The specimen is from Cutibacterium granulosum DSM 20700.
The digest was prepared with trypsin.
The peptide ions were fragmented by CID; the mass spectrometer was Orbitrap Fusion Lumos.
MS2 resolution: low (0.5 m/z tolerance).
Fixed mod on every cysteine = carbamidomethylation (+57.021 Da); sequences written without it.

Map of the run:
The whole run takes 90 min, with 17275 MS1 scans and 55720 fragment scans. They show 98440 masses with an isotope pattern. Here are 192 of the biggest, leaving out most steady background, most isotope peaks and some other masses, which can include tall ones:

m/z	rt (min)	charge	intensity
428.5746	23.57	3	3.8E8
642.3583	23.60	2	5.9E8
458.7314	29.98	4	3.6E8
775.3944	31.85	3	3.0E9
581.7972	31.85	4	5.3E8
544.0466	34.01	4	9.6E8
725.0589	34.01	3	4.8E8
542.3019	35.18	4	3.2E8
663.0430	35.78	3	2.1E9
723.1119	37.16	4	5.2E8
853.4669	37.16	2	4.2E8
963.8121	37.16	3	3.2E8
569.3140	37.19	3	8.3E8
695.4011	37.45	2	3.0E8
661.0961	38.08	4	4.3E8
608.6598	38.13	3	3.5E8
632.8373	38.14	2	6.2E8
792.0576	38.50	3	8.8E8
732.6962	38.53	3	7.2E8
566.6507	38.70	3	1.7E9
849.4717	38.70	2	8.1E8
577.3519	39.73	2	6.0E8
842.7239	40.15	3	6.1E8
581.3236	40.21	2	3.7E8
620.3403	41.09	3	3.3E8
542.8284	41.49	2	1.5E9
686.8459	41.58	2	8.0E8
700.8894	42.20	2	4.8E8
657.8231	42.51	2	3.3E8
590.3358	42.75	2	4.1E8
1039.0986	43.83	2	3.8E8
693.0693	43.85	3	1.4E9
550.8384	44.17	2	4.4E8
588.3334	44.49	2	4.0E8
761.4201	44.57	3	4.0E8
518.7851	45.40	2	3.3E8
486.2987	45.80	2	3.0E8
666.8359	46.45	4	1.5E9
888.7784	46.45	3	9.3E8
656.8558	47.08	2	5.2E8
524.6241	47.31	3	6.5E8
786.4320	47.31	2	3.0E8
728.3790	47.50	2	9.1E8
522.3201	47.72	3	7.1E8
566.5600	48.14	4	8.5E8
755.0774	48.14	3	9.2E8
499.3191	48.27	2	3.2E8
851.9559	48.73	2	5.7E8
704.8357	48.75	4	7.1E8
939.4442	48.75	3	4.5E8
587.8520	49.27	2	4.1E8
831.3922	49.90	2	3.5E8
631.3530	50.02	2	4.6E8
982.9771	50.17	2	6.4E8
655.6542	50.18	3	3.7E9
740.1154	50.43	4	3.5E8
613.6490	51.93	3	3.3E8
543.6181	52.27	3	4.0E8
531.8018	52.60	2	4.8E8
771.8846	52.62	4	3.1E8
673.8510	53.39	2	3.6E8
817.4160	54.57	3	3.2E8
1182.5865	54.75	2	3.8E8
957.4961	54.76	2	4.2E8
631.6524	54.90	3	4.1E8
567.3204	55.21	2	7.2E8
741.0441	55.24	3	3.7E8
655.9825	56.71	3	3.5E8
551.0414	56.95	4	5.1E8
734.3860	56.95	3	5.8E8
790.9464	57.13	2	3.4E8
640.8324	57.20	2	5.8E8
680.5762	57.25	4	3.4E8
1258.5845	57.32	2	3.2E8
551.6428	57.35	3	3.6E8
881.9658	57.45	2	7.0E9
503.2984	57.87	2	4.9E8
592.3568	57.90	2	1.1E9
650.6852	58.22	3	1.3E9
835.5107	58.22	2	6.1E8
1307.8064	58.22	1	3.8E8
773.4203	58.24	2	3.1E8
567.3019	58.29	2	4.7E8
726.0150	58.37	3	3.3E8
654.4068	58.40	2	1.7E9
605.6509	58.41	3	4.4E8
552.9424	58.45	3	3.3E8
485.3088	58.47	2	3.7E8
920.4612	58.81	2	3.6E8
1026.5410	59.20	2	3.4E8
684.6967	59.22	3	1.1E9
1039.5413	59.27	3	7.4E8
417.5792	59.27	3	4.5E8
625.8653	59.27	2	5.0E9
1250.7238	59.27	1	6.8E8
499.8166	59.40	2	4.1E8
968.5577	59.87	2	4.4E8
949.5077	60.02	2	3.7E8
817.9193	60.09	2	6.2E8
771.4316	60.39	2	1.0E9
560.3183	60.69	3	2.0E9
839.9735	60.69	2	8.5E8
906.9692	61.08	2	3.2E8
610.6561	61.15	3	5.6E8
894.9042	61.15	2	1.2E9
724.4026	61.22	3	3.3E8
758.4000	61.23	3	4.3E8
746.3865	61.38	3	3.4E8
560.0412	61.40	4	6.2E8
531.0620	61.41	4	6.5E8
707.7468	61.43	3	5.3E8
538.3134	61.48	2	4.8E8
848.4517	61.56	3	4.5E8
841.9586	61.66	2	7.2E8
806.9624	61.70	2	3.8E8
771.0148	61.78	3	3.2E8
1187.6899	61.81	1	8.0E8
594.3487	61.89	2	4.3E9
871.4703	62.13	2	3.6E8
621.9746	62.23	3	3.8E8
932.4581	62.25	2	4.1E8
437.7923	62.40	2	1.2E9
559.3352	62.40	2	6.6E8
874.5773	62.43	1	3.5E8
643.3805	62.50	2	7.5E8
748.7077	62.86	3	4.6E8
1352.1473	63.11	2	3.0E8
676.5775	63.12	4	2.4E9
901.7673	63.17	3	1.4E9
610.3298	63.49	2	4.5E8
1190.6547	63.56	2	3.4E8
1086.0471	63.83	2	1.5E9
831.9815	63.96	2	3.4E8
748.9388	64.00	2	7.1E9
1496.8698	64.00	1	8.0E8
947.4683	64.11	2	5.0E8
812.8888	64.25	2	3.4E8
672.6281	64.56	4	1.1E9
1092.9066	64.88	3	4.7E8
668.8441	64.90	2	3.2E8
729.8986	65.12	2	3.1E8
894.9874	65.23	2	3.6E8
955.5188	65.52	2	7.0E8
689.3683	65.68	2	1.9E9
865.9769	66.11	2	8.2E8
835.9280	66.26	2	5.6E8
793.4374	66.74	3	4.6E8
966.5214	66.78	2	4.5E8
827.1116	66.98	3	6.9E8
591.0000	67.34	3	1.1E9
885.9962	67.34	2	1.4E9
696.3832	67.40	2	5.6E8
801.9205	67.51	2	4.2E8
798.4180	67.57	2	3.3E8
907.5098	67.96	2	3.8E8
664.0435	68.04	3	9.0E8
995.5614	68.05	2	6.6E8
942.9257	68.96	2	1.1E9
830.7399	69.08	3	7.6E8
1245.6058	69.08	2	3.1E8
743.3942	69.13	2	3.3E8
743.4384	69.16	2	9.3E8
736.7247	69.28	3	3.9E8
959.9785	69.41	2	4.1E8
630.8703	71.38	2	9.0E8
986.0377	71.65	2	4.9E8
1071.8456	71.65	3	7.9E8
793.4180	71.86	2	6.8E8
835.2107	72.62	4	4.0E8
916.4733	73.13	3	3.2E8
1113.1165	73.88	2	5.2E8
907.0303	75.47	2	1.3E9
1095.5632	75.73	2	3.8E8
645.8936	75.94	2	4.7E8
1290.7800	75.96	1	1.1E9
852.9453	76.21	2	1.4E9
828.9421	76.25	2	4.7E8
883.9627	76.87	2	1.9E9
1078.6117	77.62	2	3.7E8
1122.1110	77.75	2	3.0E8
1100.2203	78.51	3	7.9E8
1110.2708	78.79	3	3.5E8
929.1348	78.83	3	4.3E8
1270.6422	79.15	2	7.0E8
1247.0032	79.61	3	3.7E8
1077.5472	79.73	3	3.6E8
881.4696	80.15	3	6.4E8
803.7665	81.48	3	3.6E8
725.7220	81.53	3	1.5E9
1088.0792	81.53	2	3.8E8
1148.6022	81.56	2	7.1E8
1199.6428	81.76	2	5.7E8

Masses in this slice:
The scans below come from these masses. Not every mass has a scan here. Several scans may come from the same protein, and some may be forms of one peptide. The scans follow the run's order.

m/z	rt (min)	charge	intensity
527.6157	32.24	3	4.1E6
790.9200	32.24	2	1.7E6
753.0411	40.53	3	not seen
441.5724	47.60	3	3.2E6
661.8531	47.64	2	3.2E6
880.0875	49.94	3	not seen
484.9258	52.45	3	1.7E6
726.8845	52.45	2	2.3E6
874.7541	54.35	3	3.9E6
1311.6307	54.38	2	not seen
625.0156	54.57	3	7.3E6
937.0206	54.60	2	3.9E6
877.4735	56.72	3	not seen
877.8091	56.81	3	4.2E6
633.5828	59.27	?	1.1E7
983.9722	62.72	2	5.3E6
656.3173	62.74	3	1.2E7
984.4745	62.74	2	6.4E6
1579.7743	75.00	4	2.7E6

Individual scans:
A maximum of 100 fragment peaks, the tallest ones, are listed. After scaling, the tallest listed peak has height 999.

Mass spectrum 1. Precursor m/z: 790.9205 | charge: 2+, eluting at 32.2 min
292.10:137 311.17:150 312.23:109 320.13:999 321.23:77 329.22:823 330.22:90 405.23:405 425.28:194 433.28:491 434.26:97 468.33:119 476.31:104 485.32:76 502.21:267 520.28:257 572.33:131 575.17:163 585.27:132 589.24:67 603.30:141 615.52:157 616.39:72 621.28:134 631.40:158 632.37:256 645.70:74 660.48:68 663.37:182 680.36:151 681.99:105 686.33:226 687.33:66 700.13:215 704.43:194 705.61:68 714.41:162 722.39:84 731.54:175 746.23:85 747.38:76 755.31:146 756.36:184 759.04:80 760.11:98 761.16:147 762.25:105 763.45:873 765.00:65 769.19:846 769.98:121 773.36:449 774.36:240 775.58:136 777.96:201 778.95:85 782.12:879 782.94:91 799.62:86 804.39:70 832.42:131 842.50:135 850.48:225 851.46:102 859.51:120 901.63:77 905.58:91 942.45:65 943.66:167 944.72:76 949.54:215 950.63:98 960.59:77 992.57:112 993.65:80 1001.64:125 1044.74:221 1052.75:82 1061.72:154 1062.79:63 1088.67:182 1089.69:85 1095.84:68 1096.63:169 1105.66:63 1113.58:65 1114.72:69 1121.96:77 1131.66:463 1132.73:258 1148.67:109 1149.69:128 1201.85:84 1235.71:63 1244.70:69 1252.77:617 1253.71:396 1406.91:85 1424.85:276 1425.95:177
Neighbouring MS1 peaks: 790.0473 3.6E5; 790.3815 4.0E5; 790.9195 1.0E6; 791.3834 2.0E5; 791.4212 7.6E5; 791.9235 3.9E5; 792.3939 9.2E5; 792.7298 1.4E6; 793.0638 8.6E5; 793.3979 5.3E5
Peptide: (pyro)-QAHLSTTQVFRPGR - 99%
From: YprB ribonuclease H-like domain-containing protein (L860_00875, A0A9X5R3N7)
Annotated peaks: a3 292.10, y3-H2O 311.17, b3 320.13, y3 329.22, a4 405.23, b4 433.28, b4 13C 434.26, y4-NH3 468.33, y4 485.32, b5-H2O 502.21, b5 520.28, b6-H2O 603.30, b6 621.28, y11^2+ 631.40, y5 632.37, y12^2+ 700.13, y6-NH3 714.41, b7 722.39, y6 731.54, p-H2O^2+ 782.12, b8-H2O 832.42, y7-NH3 842.50, b8 850.48, b8 13C 851.46, y7 859.51, y8-H2O 942.45, b9 949.54, b9 13C 950.63, y8 960.59, y9 1061.72, y9 13C 1062.79, b10 1096.63, y10-NH3 1131.66, y10-NH3 13C 1132.73, y10 1148.67, b11-NH3 1235.71, y11-NH3 1244.70, b11 1252.77, b11 13C 1253.71, b13 1406.91

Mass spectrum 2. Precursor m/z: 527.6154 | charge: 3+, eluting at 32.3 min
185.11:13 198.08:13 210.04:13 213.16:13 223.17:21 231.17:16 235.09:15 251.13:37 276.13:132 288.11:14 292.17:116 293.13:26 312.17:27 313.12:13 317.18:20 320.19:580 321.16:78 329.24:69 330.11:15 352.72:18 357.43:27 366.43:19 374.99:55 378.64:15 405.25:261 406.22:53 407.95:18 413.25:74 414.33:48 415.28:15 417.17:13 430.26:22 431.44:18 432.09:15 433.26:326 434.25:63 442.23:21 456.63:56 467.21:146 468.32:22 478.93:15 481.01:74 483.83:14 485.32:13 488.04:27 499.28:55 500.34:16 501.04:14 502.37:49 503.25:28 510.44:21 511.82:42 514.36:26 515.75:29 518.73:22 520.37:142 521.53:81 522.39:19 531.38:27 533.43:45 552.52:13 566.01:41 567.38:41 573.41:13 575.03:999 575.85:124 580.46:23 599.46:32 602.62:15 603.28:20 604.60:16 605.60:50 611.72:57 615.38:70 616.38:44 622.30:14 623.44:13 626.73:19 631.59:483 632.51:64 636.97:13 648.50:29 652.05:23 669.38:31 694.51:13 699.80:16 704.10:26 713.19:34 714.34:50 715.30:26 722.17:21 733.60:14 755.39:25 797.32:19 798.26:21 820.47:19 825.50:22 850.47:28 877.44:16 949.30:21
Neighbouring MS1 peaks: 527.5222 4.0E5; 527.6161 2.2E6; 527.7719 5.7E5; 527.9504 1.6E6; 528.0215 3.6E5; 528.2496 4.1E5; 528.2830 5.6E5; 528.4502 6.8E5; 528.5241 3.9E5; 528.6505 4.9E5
The same neutral mass as scan 1, at another charge and at about the same time. Shared peaks include scan 1's b3, b4, b5, b8, y3 and y11^2+.
Peptide: (pyro)-QAHLSTTQVFRPGR - 99%
From: YprB ribonuclease H-like domain-containing protein (L860_00875, A0A9X5R3N7)
Annotated peaks: a3 292.17, y3-NH3 312.17, b3 320.19, y3 329.24, a4 405.25, y7^2+ 430.26, b4 433.26, b4 13C 434.25, y12^3+ or y4-H2O 467.21, y8^2+ 481.01, b5 520.37, y9^2+ 531.38, y10^2+ 575.03, y5-NH3 615.38, y11^2+ 631.59, b8 850.47

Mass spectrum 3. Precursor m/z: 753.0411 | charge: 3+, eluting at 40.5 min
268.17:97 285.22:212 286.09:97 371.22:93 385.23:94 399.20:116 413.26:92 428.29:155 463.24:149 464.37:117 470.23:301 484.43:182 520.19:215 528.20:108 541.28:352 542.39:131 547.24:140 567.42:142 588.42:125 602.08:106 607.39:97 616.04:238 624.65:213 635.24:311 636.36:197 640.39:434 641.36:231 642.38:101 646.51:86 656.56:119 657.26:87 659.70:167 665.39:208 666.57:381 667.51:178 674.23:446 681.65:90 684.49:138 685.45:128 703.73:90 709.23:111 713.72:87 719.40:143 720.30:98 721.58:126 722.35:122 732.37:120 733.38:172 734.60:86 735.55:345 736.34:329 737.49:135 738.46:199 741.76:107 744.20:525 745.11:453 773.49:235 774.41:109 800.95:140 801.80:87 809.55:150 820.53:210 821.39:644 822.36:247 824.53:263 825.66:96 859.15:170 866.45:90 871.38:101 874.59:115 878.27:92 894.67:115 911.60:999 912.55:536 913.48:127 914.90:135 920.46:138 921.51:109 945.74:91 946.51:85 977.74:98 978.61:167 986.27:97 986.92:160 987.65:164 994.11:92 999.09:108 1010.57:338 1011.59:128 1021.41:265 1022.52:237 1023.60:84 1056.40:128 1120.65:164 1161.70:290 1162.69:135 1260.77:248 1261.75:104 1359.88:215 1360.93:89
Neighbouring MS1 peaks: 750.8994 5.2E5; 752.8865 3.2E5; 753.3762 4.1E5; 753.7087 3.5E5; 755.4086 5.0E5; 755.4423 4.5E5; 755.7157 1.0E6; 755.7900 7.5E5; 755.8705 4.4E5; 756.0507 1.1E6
Peptide: FHQDKNTDNFVSALVAAHDK - 99%
From: Probable sugar-binding periplasmic protein (H641_05700, U1EXT0)
Annotated peaks: b2 285.22, a3 385.23, y3 399.20, b3 413.26, y4 470.23, b4 528.20, y5 541.28, y5 13C 542.39, y6 640.39, y6 13C 641.36, b11^2+ 674.23, y14^2+ or b13-H2O^2+ 744.20, b14^2+ 809.55, y8 824.53, y8 13C 825.66, b15^2+ 859.15, b7 871.38, b16^2+ 894.67, y9 911.60, y9 13C 912.55, y18^2+ 986.92, y10 1010.57, y10 13C 1011.59

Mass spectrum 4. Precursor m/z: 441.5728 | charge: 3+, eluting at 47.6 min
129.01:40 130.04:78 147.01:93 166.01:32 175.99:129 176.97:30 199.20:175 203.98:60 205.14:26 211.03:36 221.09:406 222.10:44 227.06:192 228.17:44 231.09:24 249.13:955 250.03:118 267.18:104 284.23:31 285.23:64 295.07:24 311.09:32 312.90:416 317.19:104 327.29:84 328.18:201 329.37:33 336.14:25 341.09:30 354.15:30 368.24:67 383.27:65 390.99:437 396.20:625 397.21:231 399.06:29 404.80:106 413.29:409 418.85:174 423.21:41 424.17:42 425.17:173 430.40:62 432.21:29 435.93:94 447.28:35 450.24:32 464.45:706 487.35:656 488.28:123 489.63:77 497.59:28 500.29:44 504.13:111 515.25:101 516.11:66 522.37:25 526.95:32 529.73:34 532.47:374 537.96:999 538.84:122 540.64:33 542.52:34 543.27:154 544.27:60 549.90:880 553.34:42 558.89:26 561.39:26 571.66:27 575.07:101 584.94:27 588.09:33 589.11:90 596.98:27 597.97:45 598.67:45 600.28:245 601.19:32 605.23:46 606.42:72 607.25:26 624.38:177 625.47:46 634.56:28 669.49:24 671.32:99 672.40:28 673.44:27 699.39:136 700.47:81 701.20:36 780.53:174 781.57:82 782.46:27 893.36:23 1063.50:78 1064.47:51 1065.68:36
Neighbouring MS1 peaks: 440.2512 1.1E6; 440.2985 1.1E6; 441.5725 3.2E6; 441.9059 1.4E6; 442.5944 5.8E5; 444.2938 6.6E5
Peptide: (pyro)-QHFFGVHGIGLK - 99%
From: YprB ribonuclease H-like domain-containing protein (L860_00875, A0A9X5R3N7)
Annotated peaks: y1 147.01, a2 221.09, b2-H2O 231.09, b2 249.13, y6^2+ 312.90, y3 317.19, a3 368.24, y8^2+ 390.99, b3 396.20, b3 13C 397.21, y11^3+ 404.80, y4-NH3 413.29, b7^2+ 418.85, y4 430.40, p-H2O^3+ 435.93, b8^2+ 447.28, y9^2+ 464.45, y5 487.35, y5 13C 488.28, b9^2+ 504.13, a4 515.25, b10^2+ 532.47, y10^2+ 537.96, b4 543.27, b4 13C 544.27, b11^2+ 589.11, b5 600.28, b5 13C 601.19, y6 624.38, y6 13C 625.47, b6 699.39, b6 13C 700.47, y8 780.53, y8 13C 781.57, b8 893.36, b10 1063.50, b10 13C 1064.47

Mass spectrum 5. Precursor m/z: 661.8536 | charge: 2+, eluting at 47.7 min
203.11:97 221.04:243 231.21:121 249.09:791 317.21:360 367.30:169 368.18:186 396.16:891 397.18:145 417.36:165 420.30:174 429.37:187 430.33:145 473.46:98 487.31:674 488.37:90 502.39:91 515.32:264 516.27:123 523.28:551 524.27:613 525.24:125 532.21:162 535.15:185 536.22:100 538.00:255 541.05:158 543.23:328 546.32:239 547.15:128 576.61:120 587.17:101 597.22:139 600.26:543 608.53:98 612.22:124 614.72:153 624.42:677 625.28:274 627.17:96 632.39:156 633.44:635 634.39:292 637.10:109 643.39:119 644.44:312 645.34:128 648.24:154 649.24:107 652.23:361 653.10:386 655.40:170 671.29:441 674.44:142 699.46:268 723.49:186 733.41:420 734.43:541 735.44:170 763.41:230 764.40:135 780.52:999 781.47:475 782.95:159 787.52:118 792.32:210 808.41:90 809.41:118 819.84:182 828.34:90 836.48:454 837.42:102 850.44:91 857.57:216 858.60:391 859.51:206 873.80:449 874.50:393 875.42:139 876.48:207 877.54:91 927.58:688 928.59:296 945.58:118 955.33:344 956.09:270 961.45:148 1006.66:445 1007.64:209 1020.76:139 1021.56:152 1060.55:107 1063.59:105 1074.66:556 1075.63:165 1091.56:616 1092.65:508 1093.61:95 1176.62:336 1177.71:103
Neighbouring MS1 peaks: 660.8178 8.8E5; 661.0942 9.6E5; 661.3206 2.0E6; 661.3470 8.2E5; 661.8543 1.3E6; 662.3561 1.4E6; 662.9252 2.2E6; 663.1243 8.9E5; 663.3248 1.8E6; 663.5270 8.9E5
Same neutral mass as scan 4, in a different charge state and at about the same time. The peaks in common include that scan's b5, b10, y3, y4, y5, y6, y8 and y10^2+.
Peptide: (pyro)-QHFFGVHGIGLK - 99%
From: YprB ribonuclease H-like domain-containing protein (L860_00875, A0A9X5R3N7)
Annotated peaks: a2 221.04, b2-H2O 231.21, b2 249.09, y3 317.21, a3 368.18, b3 396.16, b3 13C 397.18, y4 430.33, y5 487.31, y5 13C 488.37, a4 515.32, y10^2+ 538.00, b4 543.23, b5 600.26, y6 624.42, y6 13C 625.28, p-H2O^2+ 653.10, y7 723.49, y8 780.52, y8 13C 781.47, b7 836.48, b7 13C 837.42, y9 927.58, y9 13C 928.59, b9 1006.66, b9 13C 1007.64, b10 1063.59, y10 1074.66, y10 13C 1075.63, b11 1176.62, b11 13C 1177.71

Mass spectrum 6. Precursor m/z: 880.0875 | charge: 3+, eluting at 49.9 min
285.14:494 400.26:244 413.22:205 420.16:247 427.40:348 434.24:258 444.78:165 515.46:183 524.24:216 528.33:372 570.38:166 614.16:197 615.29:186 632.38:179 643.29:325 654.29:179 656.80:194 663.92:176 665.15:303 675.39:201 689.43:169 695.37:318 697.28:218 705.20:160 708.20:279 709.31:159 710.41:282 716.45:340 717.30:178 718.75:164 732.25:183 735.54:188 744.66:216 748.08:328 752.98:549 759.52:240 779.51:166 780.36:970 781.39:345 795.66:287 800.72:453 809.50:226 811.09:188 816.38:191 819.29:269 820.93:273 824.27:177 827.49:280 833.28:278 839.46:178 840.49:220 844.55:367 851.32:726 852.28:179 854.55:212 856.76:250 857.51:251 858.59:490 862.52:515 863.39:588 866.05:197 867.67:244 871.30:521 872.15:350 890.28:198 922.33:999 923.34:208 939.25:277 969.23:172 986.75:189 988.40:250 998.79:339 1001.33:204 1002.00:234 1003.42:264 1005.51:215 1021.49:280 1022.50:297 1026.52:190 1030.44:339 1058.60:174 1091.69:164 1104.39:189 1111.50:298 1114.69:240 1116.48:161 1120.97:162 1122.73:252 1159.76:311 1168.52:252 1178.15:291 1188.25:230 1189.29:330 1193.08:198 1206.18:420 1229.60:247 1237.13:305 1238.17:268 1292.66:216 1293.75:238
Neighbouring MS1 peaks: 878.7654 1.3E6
Against scan 3, the neutral mass is about 381.14 Da heavier. Recurring here: scan 3's b2, b3, b7 and b14^2+. Moved by the same mass: scan 3's y3 to 780.36 (y6 here), y4 to 851.32 (y7 here), y5 to 922.33 (y8 here), y6 to 1021.49 (y9 here), y9 to 1292.66 (y12 here).
Peptide: FHQDKNTDNFVSALVAAHDKYAM(ox) - 99%
From: Probable sugar-binding periplasmic protein (H641_05700, U1EXT0)
Annotated peaks: b2 285.14, y3 400.26, b3 413.22, y4 528.33, y5 643.29, b13^2+ 752.98, y6 780.36, y6 13C 781.39, b14^2+ 809.50, y7 851.32, y7 13C 852.28, b7 871.30, b7 13C 872.15, y8 922.33, y8 13C 923.34, b18^2+ 998.79, y9-H2O 1003.42, y9 1021.49, b10-H2O 1229.60, b22^2+ 1237.13, y12 1292.66

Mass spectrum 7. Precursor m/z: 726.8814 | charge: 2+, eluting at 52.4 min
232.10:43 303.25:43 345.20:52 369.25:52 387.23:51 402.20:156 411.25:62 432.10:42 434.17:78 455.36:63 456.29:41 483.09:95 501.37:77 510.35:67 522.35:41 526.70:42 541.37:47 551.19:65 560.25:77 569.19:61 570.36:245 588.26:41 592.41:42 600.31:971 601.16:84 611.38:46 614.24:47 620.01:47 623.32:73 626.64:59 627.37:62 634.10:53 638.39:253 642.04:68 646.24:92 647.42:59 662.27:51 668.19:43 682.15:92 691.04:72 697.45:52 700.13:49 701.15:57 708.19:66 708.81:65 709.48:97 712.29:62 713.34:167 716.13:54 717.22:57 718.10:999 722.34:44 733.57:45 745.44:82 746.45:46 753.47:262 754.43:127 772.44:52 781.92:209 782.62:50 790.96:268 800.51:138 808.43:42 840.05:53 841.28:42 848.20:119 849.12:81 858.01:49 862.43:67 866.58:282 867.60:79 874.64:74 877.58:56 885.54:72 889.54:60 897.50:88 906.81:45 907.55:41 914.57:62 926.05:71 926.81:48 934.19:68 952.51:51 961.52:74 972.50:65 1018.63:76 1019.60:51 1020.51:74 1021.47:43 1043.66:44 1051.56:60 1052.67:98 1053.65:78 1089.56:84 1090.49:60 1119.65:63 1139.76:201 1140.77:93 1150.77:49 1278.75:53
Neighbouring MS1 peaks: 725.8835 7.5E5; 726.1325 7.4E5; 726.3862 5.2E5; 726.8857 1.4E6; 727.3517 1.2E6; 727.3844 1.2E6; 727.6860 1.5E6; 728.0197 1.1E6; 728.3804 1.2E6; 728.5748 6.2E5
Peptide: EAISWLDHVVQR - 99%
From: YprB ribonuclease H-like domain-containing protein (L860_00875, A0A9X5R3N7)
Annotated peaks: y2 303.25, y3 402.20, y4 501.37, y9^2+ or b5-NH3 570.36, y5 638.39, p-H2O^2+ 718.10, y6 753.47, y6 13C 754.43, y7 866.58, y7 13C 867.60, b8 952.51, b9 1051.56, y8 1052.67, y8 13C 1053.65, y9 1139.76, y9 13C 1140.77, b10 1150.77, b11 1278.75

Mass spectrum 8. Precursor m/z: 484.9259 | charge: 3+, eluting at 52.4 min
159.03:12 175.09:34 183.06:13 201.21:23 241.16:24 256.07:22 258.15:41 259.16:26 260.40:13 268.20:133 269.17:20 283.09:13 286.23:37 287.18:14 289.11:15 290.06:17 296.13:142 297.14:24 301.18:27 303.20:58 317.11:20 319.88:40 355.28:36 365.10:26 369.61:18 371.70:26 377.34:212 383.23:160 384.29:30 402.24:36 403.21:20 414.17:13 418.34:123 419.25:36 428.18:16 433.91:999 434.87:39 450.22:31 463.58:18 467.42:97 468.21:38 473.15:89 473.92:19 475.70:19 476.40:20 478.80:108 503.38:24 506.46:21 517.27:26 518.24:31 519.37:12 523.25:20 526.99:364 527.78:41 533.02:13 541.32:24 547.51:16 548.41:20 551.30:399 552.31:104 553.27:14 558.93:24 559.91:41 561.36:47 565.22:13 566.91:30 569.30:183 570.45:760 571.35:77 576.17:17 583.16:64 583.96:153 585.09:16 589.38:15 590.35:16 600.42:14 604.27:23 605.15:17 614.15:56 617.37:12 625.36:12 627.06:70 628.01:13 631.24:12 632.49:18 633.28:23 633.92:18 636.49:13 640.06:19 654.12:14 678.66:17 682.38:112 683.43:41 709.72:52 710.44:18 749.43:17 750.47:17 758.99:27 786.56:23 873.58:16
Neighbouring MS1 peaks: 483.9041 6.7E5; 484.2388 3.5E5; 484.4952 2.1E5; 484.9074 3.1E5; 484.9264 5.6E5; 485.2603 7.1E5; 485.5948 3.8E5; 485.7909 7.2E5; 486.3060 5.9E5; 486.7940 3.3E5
Peptide: EAISWLDHVVQR - 99%
From: YprB ribonuclease H-like domain-containing protein (L860_00875, A0A9X5R3N7)
Annotated peaks: y1 175.09, b3-H2O 296.13, y2 303.20, y6^2+ 377.34, b4-H2O 383.23, y3 402.24, y10^3+ 418.34, y7^2+ 433.91, y8^2+ 526.99, b5-H2O 569.30, y9^2+ 570.45, y10^2+ 627.06, b6-H2O 682.38, b6-H2O 13C 683.43

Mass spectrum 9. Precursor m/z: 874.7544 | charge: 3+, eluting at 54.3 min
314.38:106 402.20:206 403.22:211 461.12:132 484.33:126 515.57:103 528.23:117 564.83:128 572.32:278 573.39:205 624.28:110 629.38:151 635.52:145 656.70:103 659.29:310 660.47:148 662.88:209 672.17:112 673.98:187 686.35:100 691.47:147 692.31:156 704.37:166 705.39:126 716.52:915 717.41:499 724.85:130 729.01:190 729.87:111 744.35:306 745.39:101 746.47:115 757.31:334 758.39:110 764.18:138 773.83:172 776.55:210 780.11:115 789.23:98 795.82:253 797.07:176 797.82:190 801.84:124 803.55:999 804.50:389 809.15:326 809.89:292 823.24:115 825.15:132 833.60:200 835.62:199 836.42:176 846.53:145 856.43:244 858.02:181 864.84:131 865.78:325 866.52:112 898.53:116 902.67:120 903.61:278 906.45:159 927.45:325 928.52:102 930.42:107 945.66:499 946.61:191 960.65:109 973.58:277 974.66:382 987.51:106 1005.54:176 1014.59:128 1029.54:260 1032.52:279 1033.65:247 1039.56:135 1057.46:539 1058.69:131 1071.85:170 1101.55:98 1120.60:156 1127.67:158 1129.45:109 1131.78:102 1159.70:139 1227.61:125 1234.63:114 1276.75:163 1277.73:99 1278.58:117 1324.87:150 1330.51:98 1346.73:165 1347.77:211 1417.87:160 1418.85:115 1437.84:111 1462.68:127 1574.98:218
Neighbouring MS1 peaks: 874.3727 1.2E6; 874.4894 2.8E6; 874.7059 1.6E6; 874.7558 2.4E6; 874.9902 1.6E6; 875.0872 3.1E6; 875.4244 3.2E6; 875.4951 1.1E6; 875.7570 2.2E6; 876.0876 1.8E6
Compared with scan 6, this peptide measures about 16.00 Da lighter. Recurring here: scan 6's b14^2+. Moved by the same mass: scan 6's y6 to 764.18, y8 to 906.45, y9 to 1005.54, y12 to 1276.75.
Peptide: FHQDKNTDNFVSALVAAHDKYAM - 90%
From: Probable sugar-binding periplasmic protein (H641_05700, U1EXT0)
Annotated peaks: y5^2+ 314.38, b4 528.23, b10^2+ 624.28, b11^2+ 673.98, y6 764.18, b14^2+ 809.15, y8 906.45, y9-H2O 987.51, y9 1005.54, y10-NH3 1101.55, y12 1276.75, y12 13C 1277.73, b11 1346.73

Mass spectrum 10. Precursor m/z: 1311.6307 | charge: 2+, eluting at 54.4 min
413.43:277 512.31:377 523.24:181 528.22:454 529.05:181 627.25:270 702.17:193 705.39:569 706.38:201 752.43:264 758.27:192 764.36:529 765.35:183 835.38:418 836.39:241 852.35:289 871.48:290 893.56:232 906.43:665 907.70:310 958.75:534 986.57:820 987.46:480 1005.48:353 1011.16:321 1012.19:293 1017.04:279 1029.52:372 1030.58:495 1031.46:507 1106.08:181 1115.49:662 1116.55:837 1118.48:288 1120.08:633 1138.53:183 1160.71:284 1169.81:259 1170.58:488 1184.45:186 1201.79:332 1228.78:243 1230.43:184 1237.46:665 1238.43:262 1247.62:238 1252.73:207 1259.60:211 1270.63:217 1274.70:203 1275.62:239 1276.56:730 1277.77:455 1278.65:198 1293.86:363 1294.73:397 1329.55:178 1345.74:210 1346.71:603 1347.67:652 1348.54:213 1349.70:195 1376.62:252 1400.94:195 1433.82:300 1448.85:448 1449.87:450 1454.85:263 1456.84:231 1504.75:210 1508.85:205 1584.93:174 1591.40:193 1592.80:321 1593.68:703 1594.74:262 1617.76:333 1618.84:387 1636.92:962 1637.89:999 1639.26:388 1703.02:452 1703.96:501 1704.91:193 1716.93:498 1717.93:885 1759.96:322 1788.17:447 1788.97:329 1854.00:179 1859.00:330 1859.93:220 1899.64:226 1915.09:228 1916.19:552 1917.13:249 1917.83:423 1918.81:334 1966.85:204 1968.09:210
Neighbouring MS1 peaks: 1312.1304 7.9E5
Same neutral mass as scan 9, in a different charge state and at about the same time. Recurring here: scan 9's b4, b11, y6, y8, y9 and y12.
Peptide: FHQDKNTDNFVSALVAAHDKYAM - 99%
From: Probable sugar-binding periplasmic protein (H641_05700, U1EXT0)
Annotated peaks: y4 512.31, b4 528.22, b4 13C 529.05, y5 627.25, b6-H2O 752.43, y6 764.36, y6 13C 765.35, y7 835.38, y7 13C 836.39, b7 871.48, y8 906.43, b8 986.57, b8 13C 987.46, y9 1005.48, y10 1118.48, b20^2+ 1120.08, y21-H2O^2+ 1160.71, y21^2+ 1169.81, b21^2+ 1201.79, b10-NH3 1230.43, b10 1247.62, y12 1276.56, b11-NH3 1329.55, b11 1346.71, b12 1433.82, b13 1504.75, b14 1617.76, y15 1636.92, y15 13C 1637.89, b15 1716.93, b17 1859.00, b17 13C 1859.93, y18 1966.85

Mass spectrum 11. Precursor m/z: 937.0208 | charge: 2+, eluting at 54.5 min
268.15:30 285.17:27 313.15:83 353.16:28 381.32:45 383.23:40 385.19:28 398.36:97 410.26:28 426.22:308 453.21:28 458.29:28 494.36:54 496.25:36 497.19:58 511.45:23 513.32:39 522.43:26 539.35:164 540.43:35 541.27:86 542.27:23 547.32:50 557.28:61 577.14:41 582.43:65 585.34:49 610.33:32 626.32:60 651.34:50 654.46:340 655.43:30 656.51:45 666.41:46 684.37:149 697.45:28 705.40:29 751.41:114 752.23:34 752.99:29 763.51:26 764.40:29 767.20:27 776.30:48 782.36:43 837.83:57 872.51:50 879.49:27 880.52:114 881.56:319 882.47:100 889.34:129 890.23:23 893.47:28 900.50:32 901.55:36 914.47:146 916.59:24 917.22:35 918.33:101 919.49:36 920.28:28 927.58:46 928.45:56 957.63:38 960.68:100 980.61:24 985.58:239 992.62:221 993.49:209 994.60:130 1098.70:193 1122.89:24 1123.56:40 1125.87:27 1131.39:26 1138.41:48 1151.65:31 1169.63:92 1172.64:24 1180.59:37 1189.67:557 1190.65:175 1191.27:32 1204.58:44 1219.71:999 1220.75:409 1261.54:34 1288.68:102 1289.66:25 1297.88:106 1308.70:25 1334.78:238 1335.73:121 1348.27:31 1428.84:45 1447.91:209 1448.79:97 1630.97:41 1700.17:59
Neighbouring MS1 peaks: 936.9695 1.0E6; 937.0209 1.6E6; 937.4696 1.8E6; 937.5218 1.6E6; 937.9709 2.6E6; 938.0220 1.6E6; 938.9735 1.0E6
Peptide: GAALIIDPQLPSSLQGHR - 99%
From: YprB ribonuclease H-like domain-containing protein (L860_00875, A0A9X5R3N7)
Annotated peaks: a4 285.17, b4 313.15, a5 398.36, b5 426.22, y4 497.19, a6 511.45, b6 539.35, b6 13C 540.43, b7 654.46, b7 13C 655.43, y6 697.45, b8 751.41, b8 13C 752.23, b9 879.49, y8 881.56, y8 13C 882.47, b10 992.62, y11 1219.71, y11 13C 1220.75, y12 1334.78, y12 13C 1335.73, y13 1447.91, y13 13C 1448.79

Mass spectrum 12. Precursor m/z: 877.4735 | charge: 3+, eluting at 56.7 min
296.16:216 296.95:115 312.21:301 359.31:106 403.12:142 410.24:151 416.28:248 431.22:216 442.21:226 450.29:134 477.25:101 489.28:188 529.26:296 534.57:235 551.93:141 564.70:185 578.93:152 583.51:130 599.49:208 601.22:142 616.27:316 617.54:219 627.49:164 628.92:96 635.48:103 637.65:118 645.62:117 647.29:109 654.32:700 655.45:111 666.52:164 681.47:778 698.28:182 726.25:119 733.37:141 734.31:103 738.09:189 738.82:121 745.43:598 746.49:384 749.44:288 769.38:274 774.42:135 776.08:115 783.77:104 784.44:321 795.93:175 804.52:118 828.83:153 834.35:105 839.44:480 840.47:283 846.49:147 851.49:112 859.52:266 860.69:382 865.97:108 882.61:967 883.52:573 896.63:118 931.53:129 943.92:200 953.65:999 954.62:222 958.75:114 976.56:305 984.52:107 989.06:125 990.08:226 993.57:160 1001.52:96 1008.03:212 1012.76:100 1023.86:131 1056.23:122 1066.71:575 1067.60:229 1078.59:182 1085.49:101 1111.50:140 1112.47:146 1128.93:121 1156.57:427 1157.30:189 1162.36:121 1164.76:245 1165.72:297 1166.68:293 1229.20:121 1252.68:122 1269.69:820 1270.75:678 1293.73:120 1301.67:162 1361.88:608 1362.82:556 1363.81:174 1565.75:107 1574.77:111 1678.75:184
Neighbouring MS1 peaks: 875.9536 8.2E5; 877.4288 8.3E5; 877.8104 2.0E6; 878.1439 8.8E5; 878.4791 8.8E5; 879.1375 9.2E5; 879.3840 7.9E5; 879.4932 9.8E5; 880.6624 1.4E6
Peptide: VADRPDGQPGYLPVVIAHESLLQR - 99%
From: YprB ribonuclease H-like domain-containing protein (L860_00875, A0A9X5R3N7)
Annotated peaks: y3 416.28, b4 442.21, y8^2+ 477.25, y4 529.26, b11^2+ 578.93, y10^2+ 583.51, y5 616.27, b12^2+ 635.48, b6 654.32, b6 13C 655.45, y12^2+ 681.47, b14^2+ 733.37, y13^2+ 738.09, y6 745.43, b8 839.44, b8 13C 840.47, b17-H2O^2+ 865.97, y7 882.61, y7 13C 883.52, y16^2+ 896.63, y8 953.65, y8 13C 954.62, y18^2+ 989.06, b10 993.57, b19^2+ 1008.03, y9 1066.71, y9 13C 1067.60, b11 1156.57, b22^2+ 1164.76, y10 1165.72, b12 1269.69, b12 13C 1270.75, y12 1361.88, y12 13C 1362.82

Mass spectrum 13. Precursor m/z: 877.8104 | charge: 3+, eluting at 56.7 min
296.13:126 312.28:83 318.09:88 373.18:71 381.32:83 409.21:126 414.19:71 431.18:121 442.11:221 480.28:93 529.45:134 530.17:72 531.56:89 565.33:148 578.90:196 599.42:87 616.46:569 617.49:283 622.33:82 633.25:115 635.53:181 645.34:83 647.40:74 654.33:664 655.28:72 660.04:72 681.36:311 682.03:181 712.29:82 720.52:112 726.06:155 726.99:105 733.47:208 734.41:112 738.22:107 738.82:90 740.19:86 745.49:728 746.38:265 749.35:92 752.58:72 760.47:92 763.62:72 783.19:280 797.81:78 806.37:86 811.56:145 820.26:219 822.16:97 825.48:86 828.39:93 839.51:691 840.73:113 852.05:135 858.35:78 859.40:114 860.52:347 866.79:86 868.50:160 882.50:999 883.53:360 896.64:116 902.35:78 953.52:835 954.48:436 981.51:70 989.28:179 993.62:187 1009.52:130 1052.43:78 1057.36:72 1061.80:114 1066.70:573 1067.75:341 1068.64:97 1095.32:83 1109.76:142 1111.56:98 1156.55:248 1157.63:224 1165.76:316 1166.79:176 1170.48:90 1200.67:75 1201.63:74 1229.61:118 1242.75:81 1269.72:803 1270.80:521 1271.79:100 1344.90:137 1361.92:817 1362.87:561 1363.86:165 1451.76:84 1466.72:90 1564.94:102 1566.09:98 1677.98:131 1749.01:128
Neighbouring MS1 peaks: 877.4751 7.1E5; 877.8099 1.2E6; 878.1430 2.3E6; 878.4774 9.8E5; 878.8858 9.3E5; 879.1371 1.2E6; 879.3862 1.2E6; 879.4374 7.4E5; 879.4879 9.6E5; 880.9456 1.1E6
Peptide: VADRPDGQPGYLPVVIAHESLLQR selected as M+1 - 99%
From: YprB ribonuclease H-like domain-containing protein (L860_00875, A0A9X5R3N7)
Annotated peaks: y6^2+ 373.18, y4 529.45, b11^2+ 578.90, y5-NH3 599.42, y5 616.46, y5 13C 617.49, b12^2+ 635.53, b6 654.33, b6 13C 655.28, y18^3+ 660.04, y12^2+ 681.36, b14^2+ 733.47, y13^2+ 738.22, y6 745.49, y6 13C 746.38, b15^2+ 783.19, b8 or b16^2+ 839.51, y7 882.50, y7 13C 883.53, y16^2+ 896.64, y8 953.52, y8 13C 954.48, y18^2+ 989.28, b10 993.62, y9 1066.70, y9 13C 1067.75, y20^2+ 1095.32, b11 1156.55, b11 13C 1157.63, y10 1165.76, y10 13C 1166.79, b12 1269.72, b12 13C 1270.80, y12 1361.92, y12 13C 1362.87, b15 1564.94, b15 13C 1566.09, b16 1677.98, b17 1749.01

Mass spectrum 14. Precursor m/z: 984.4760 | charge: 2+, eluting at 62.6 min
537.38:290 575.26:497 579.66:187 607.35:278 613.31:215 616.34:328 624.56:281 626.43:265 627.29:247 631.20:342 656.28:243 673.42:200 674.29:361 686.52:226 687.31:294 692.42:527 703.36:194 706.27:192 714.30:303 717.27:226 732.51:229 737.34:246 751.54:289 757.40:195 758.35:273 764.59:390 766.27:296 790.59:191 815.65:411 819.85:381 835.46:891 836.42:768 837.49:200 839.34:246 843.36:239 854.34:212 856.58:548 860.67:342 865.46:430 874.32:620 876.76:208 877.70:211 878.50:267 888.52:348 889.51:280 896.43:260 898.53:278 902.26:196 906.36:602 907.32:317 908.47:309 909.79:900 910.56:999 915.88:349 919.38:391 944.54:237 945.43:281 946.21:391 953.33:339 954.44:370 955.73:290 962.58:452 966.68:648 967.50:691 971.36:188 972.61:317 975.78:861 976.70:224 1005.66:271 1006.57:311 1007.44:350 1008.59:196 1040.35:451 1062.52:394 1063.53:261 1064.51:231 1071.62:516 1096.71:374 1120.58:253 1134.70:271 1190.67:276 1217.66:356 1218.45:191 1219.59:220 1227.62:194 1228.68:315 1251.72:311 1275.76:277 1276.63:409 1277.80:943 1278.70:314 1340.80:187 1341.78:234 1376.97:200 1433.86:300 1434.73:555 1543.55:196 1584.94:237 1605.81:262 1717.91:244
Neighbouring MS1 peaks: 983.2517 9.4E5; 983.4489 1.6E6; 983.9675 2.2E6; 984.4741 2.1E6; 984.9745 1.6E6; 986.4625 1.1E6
Peptide: NTDN(deam)FVSALVAAHDKYAM - 45%; NTDNFVSALVAAHDKYAM selected as M+1 - 40%
The extra dalton could be deamidation or an isotope peak.
From: Probable sugar-binding periplasmic protein (H641_05700, U1EXT0)
Annotated peaks, taking the likeliest candidate: b5-H2O 575.26, b6-H2O 674.29, b6 692.42, y6 764.59, y7 835.46, y8 906.36, y8 13C 907.32, b9-H2O 945.43, p-H2O^2+ 975.78, y9 1005.66, b10 1062.52, b10 13C 1063.53, y12 1276.63, b13 1341.78, b15 1584.94

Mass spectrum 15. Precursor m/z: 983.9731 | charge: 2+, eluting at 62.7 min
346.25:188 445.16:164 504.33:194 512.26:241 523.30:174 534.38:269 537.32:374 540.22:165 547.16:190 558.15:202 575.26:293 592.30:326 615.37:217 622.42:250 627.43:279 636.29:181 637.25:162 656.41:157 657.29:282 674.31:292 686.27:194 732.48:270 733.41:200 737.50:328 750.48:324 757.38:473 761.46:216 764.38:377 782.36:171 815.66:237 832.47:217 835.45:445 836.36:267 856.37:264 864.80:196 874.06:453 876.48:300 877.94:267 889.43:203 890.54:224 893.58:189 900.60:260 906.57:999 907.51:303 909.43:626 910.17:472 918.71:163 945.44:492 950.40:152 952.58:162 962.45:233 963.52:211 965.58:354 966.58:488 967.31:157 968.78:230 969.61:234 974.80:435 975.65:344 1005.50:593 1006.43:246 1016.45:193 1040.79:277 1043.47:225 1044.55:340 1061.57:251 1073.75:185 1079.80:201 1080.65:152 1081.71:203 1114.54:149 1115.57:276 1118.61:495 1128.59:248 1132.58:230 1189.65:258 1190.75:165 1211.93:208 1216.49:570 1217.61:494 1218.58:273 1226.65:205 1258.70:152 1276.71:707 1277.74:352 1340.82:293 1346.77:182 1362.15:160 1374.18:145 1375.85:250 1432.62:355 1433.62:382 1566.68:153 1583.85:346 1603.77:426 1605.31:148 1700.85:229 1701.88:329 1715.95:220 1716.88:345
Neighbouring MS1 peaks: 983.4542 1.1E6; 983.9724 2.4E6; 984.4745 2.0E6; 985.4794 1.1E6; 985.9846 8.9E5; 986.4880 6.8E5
Relative to scan 9, this peptide measures about 655.31 Da lighter. Shared peaks include scan 9's y6, y8, y9 and y12.
Peptide: NTDNFVSALVAAHDKYAM - 99%
From: Probable sugar-binding periplasmic protein (H641_05700, U1EXT0)
Annotated peaks: b4 445.16, y4 512.26, b5-NH3 575.26, b5 592.30, y5 627.43, b6-NH3 674.31, b7-NH3 761.46, y6 764.38, b8-NH3 832.47, y7 835.45, y7 13C 836.36, b16^2+ 874.06, y16^2+ 876.48, y8-NH3 889.43, y8 906.57, y8 13C 907.51, b9-NH3 945.44, b9 962.45, p-H2O^2+ 974.80, y9 1005.50, y9 13C 1006.43, b10-H2O 1043.47, b10-NH3 1044.55, b10 1061.57, b11-H2O 1114.54, b11-NH3 1115.57, y10 1118.61, b11 1132.58, y11 1189.65, y11 13C 1190.75, y12-H2O 1258.70, y12 1276.71, y12 13C 1277.74, b13 1340.82, y13 1375.85, b15 1583.85

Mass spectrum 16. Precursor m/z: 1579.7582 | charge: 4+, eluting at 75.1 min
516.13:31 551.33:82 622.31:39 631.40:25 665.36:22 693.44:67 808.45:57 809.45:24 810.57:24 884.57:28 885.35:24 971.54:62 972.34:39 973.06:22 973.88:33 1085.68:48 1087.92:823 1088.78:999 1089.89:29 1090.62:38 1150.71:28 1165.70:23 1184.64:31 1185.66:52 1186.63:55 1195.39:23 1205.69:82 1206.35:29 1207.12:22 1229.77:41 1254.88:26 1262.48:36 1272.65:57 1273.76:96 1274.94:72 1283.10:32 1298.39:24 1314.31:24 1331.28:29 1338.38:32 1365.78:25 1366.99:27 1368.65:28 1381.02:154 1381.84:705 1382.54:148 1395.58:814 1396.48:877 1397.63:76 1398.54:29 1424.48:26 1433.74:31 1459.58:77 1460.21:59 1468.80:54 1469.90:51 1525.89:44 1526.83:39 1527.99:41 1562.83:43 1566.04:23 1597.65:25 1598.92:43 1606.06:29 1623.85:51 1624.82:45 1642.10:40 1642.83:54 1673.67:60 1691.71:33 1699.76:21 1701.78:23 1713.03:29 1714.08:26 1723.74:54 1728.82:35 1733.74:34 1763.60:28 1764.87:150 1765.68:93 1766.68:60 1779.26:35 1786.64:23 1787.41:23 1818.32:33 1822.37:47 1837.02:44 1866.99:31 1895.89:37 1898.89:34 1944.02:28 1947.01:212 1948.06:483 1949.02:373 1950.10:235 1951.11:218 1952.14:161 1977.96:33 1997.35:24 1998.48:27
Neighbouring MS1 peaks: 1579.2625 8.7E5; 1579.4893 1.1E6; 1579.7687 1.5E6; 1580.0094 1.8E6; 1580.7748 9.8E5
Peptide: no reliable match

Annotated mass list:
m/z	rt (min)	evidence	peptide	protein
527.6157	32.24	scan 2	(pyro)-QAHLSTTQVFRPGR	YprB ribonuclease H-like domain-containing protein (A0A9X5R3N7)
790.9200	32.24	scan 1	(pyro)-QAHLSTTQVFRPGR	YprB ribonuclease H-like domain-containing protein (A0A9X5R3N7)
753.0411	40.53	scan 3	FHQDKNTDNFVSALVAAHDK	Probable sugar-binding periplasmic protein (U1EXT0)
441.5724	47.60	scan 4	(pyro)-QHFFGVHGIGLK	YprB ribonuclease H-like domain-containing protein (A0A9X5R3N7)
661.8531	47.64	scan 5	(pyro)-QHFFGVHGIGLK	YprB ribonuclease H-like domain-containing protein (A0A9X5R3N7)
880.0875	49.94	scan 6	FHQDKNTDNFVSALVAAHDKYAM(ox)	Probable sugar-binding periplasmic protein (U1EXT0)
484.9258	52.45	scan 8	EAISWLDHVVQR	YprB ribonuclease H-like domain-containing protein (A0A9X5R3N7)
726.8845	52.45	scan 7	EAISWLDHVVQR	YprB ribonuclease H-like domain-containing protein (A0A9X5R3N7)
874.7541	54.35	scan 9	FHQDKNTDNFVSALVAAHDKYAM	Probable sugar-binding periplasmic protein (U1EXT0)
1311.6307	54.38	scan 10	FHQDKNTDNFVSALVAAHDKYAM	Probable sugar-binding periplasmic protein (U1EXT0)
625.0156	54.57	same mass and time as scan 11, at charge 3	GAALIIDPQLPSSLQGHR	YprB ribonuclease H-like domain-containing protein (A0A9X5R3N7)
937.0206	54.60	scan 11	GAALIIDPQLPSSLQGHR	YprB ribonuclease H-like domain-containing protein (A0A9X5R3N7)
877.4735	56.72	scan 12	VADRPDGQPGYLPVVIAHESLLQR	YprB ribonuclease H-like domain-containing protein (A0A9X5R3N7)
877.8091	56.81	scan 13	VADRPDGQPGYLPVVIAHESLLQR selected as M+1	YprB ribonuclease H-like domain-containing protein (A0A9X5R3N7)
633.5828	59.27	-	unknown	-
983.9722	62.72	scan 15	NTDNFVSALVAAHDKYAM	Probable sugar-binding periplasmic protein (U1EXT0)
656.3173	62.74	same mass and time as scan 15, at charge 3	NTDNFVSALVAAHDKYAM	Probable sugar-binding periplasmic protein (U1EXT0)
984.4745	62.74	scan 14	NTDN(deam)FVSALVAAHDKYAM (uncertain)	Probable sugar-binding periplasmic protein (U1EXT0)
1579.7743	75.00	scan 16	unknown	-

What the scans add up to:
- Scans 1, 2, 4, 5, 7, 8, 11, 12 and 13: 5 peptides of YprB ribonuclease H-like domain-containing protein (L860_00875, A0A9X5R3N7). These scans cover residues 97-114, 124-147, 167-180, 527-538 and 589-600 of its 669 residues.
- Scans 3, 6, 9, 10, 14 and 15: 3 peptides of Probable sugar-binding periplasmic protein (H641_05700, U1EXT0). These scans cover residues 413-435 of its 435 residues.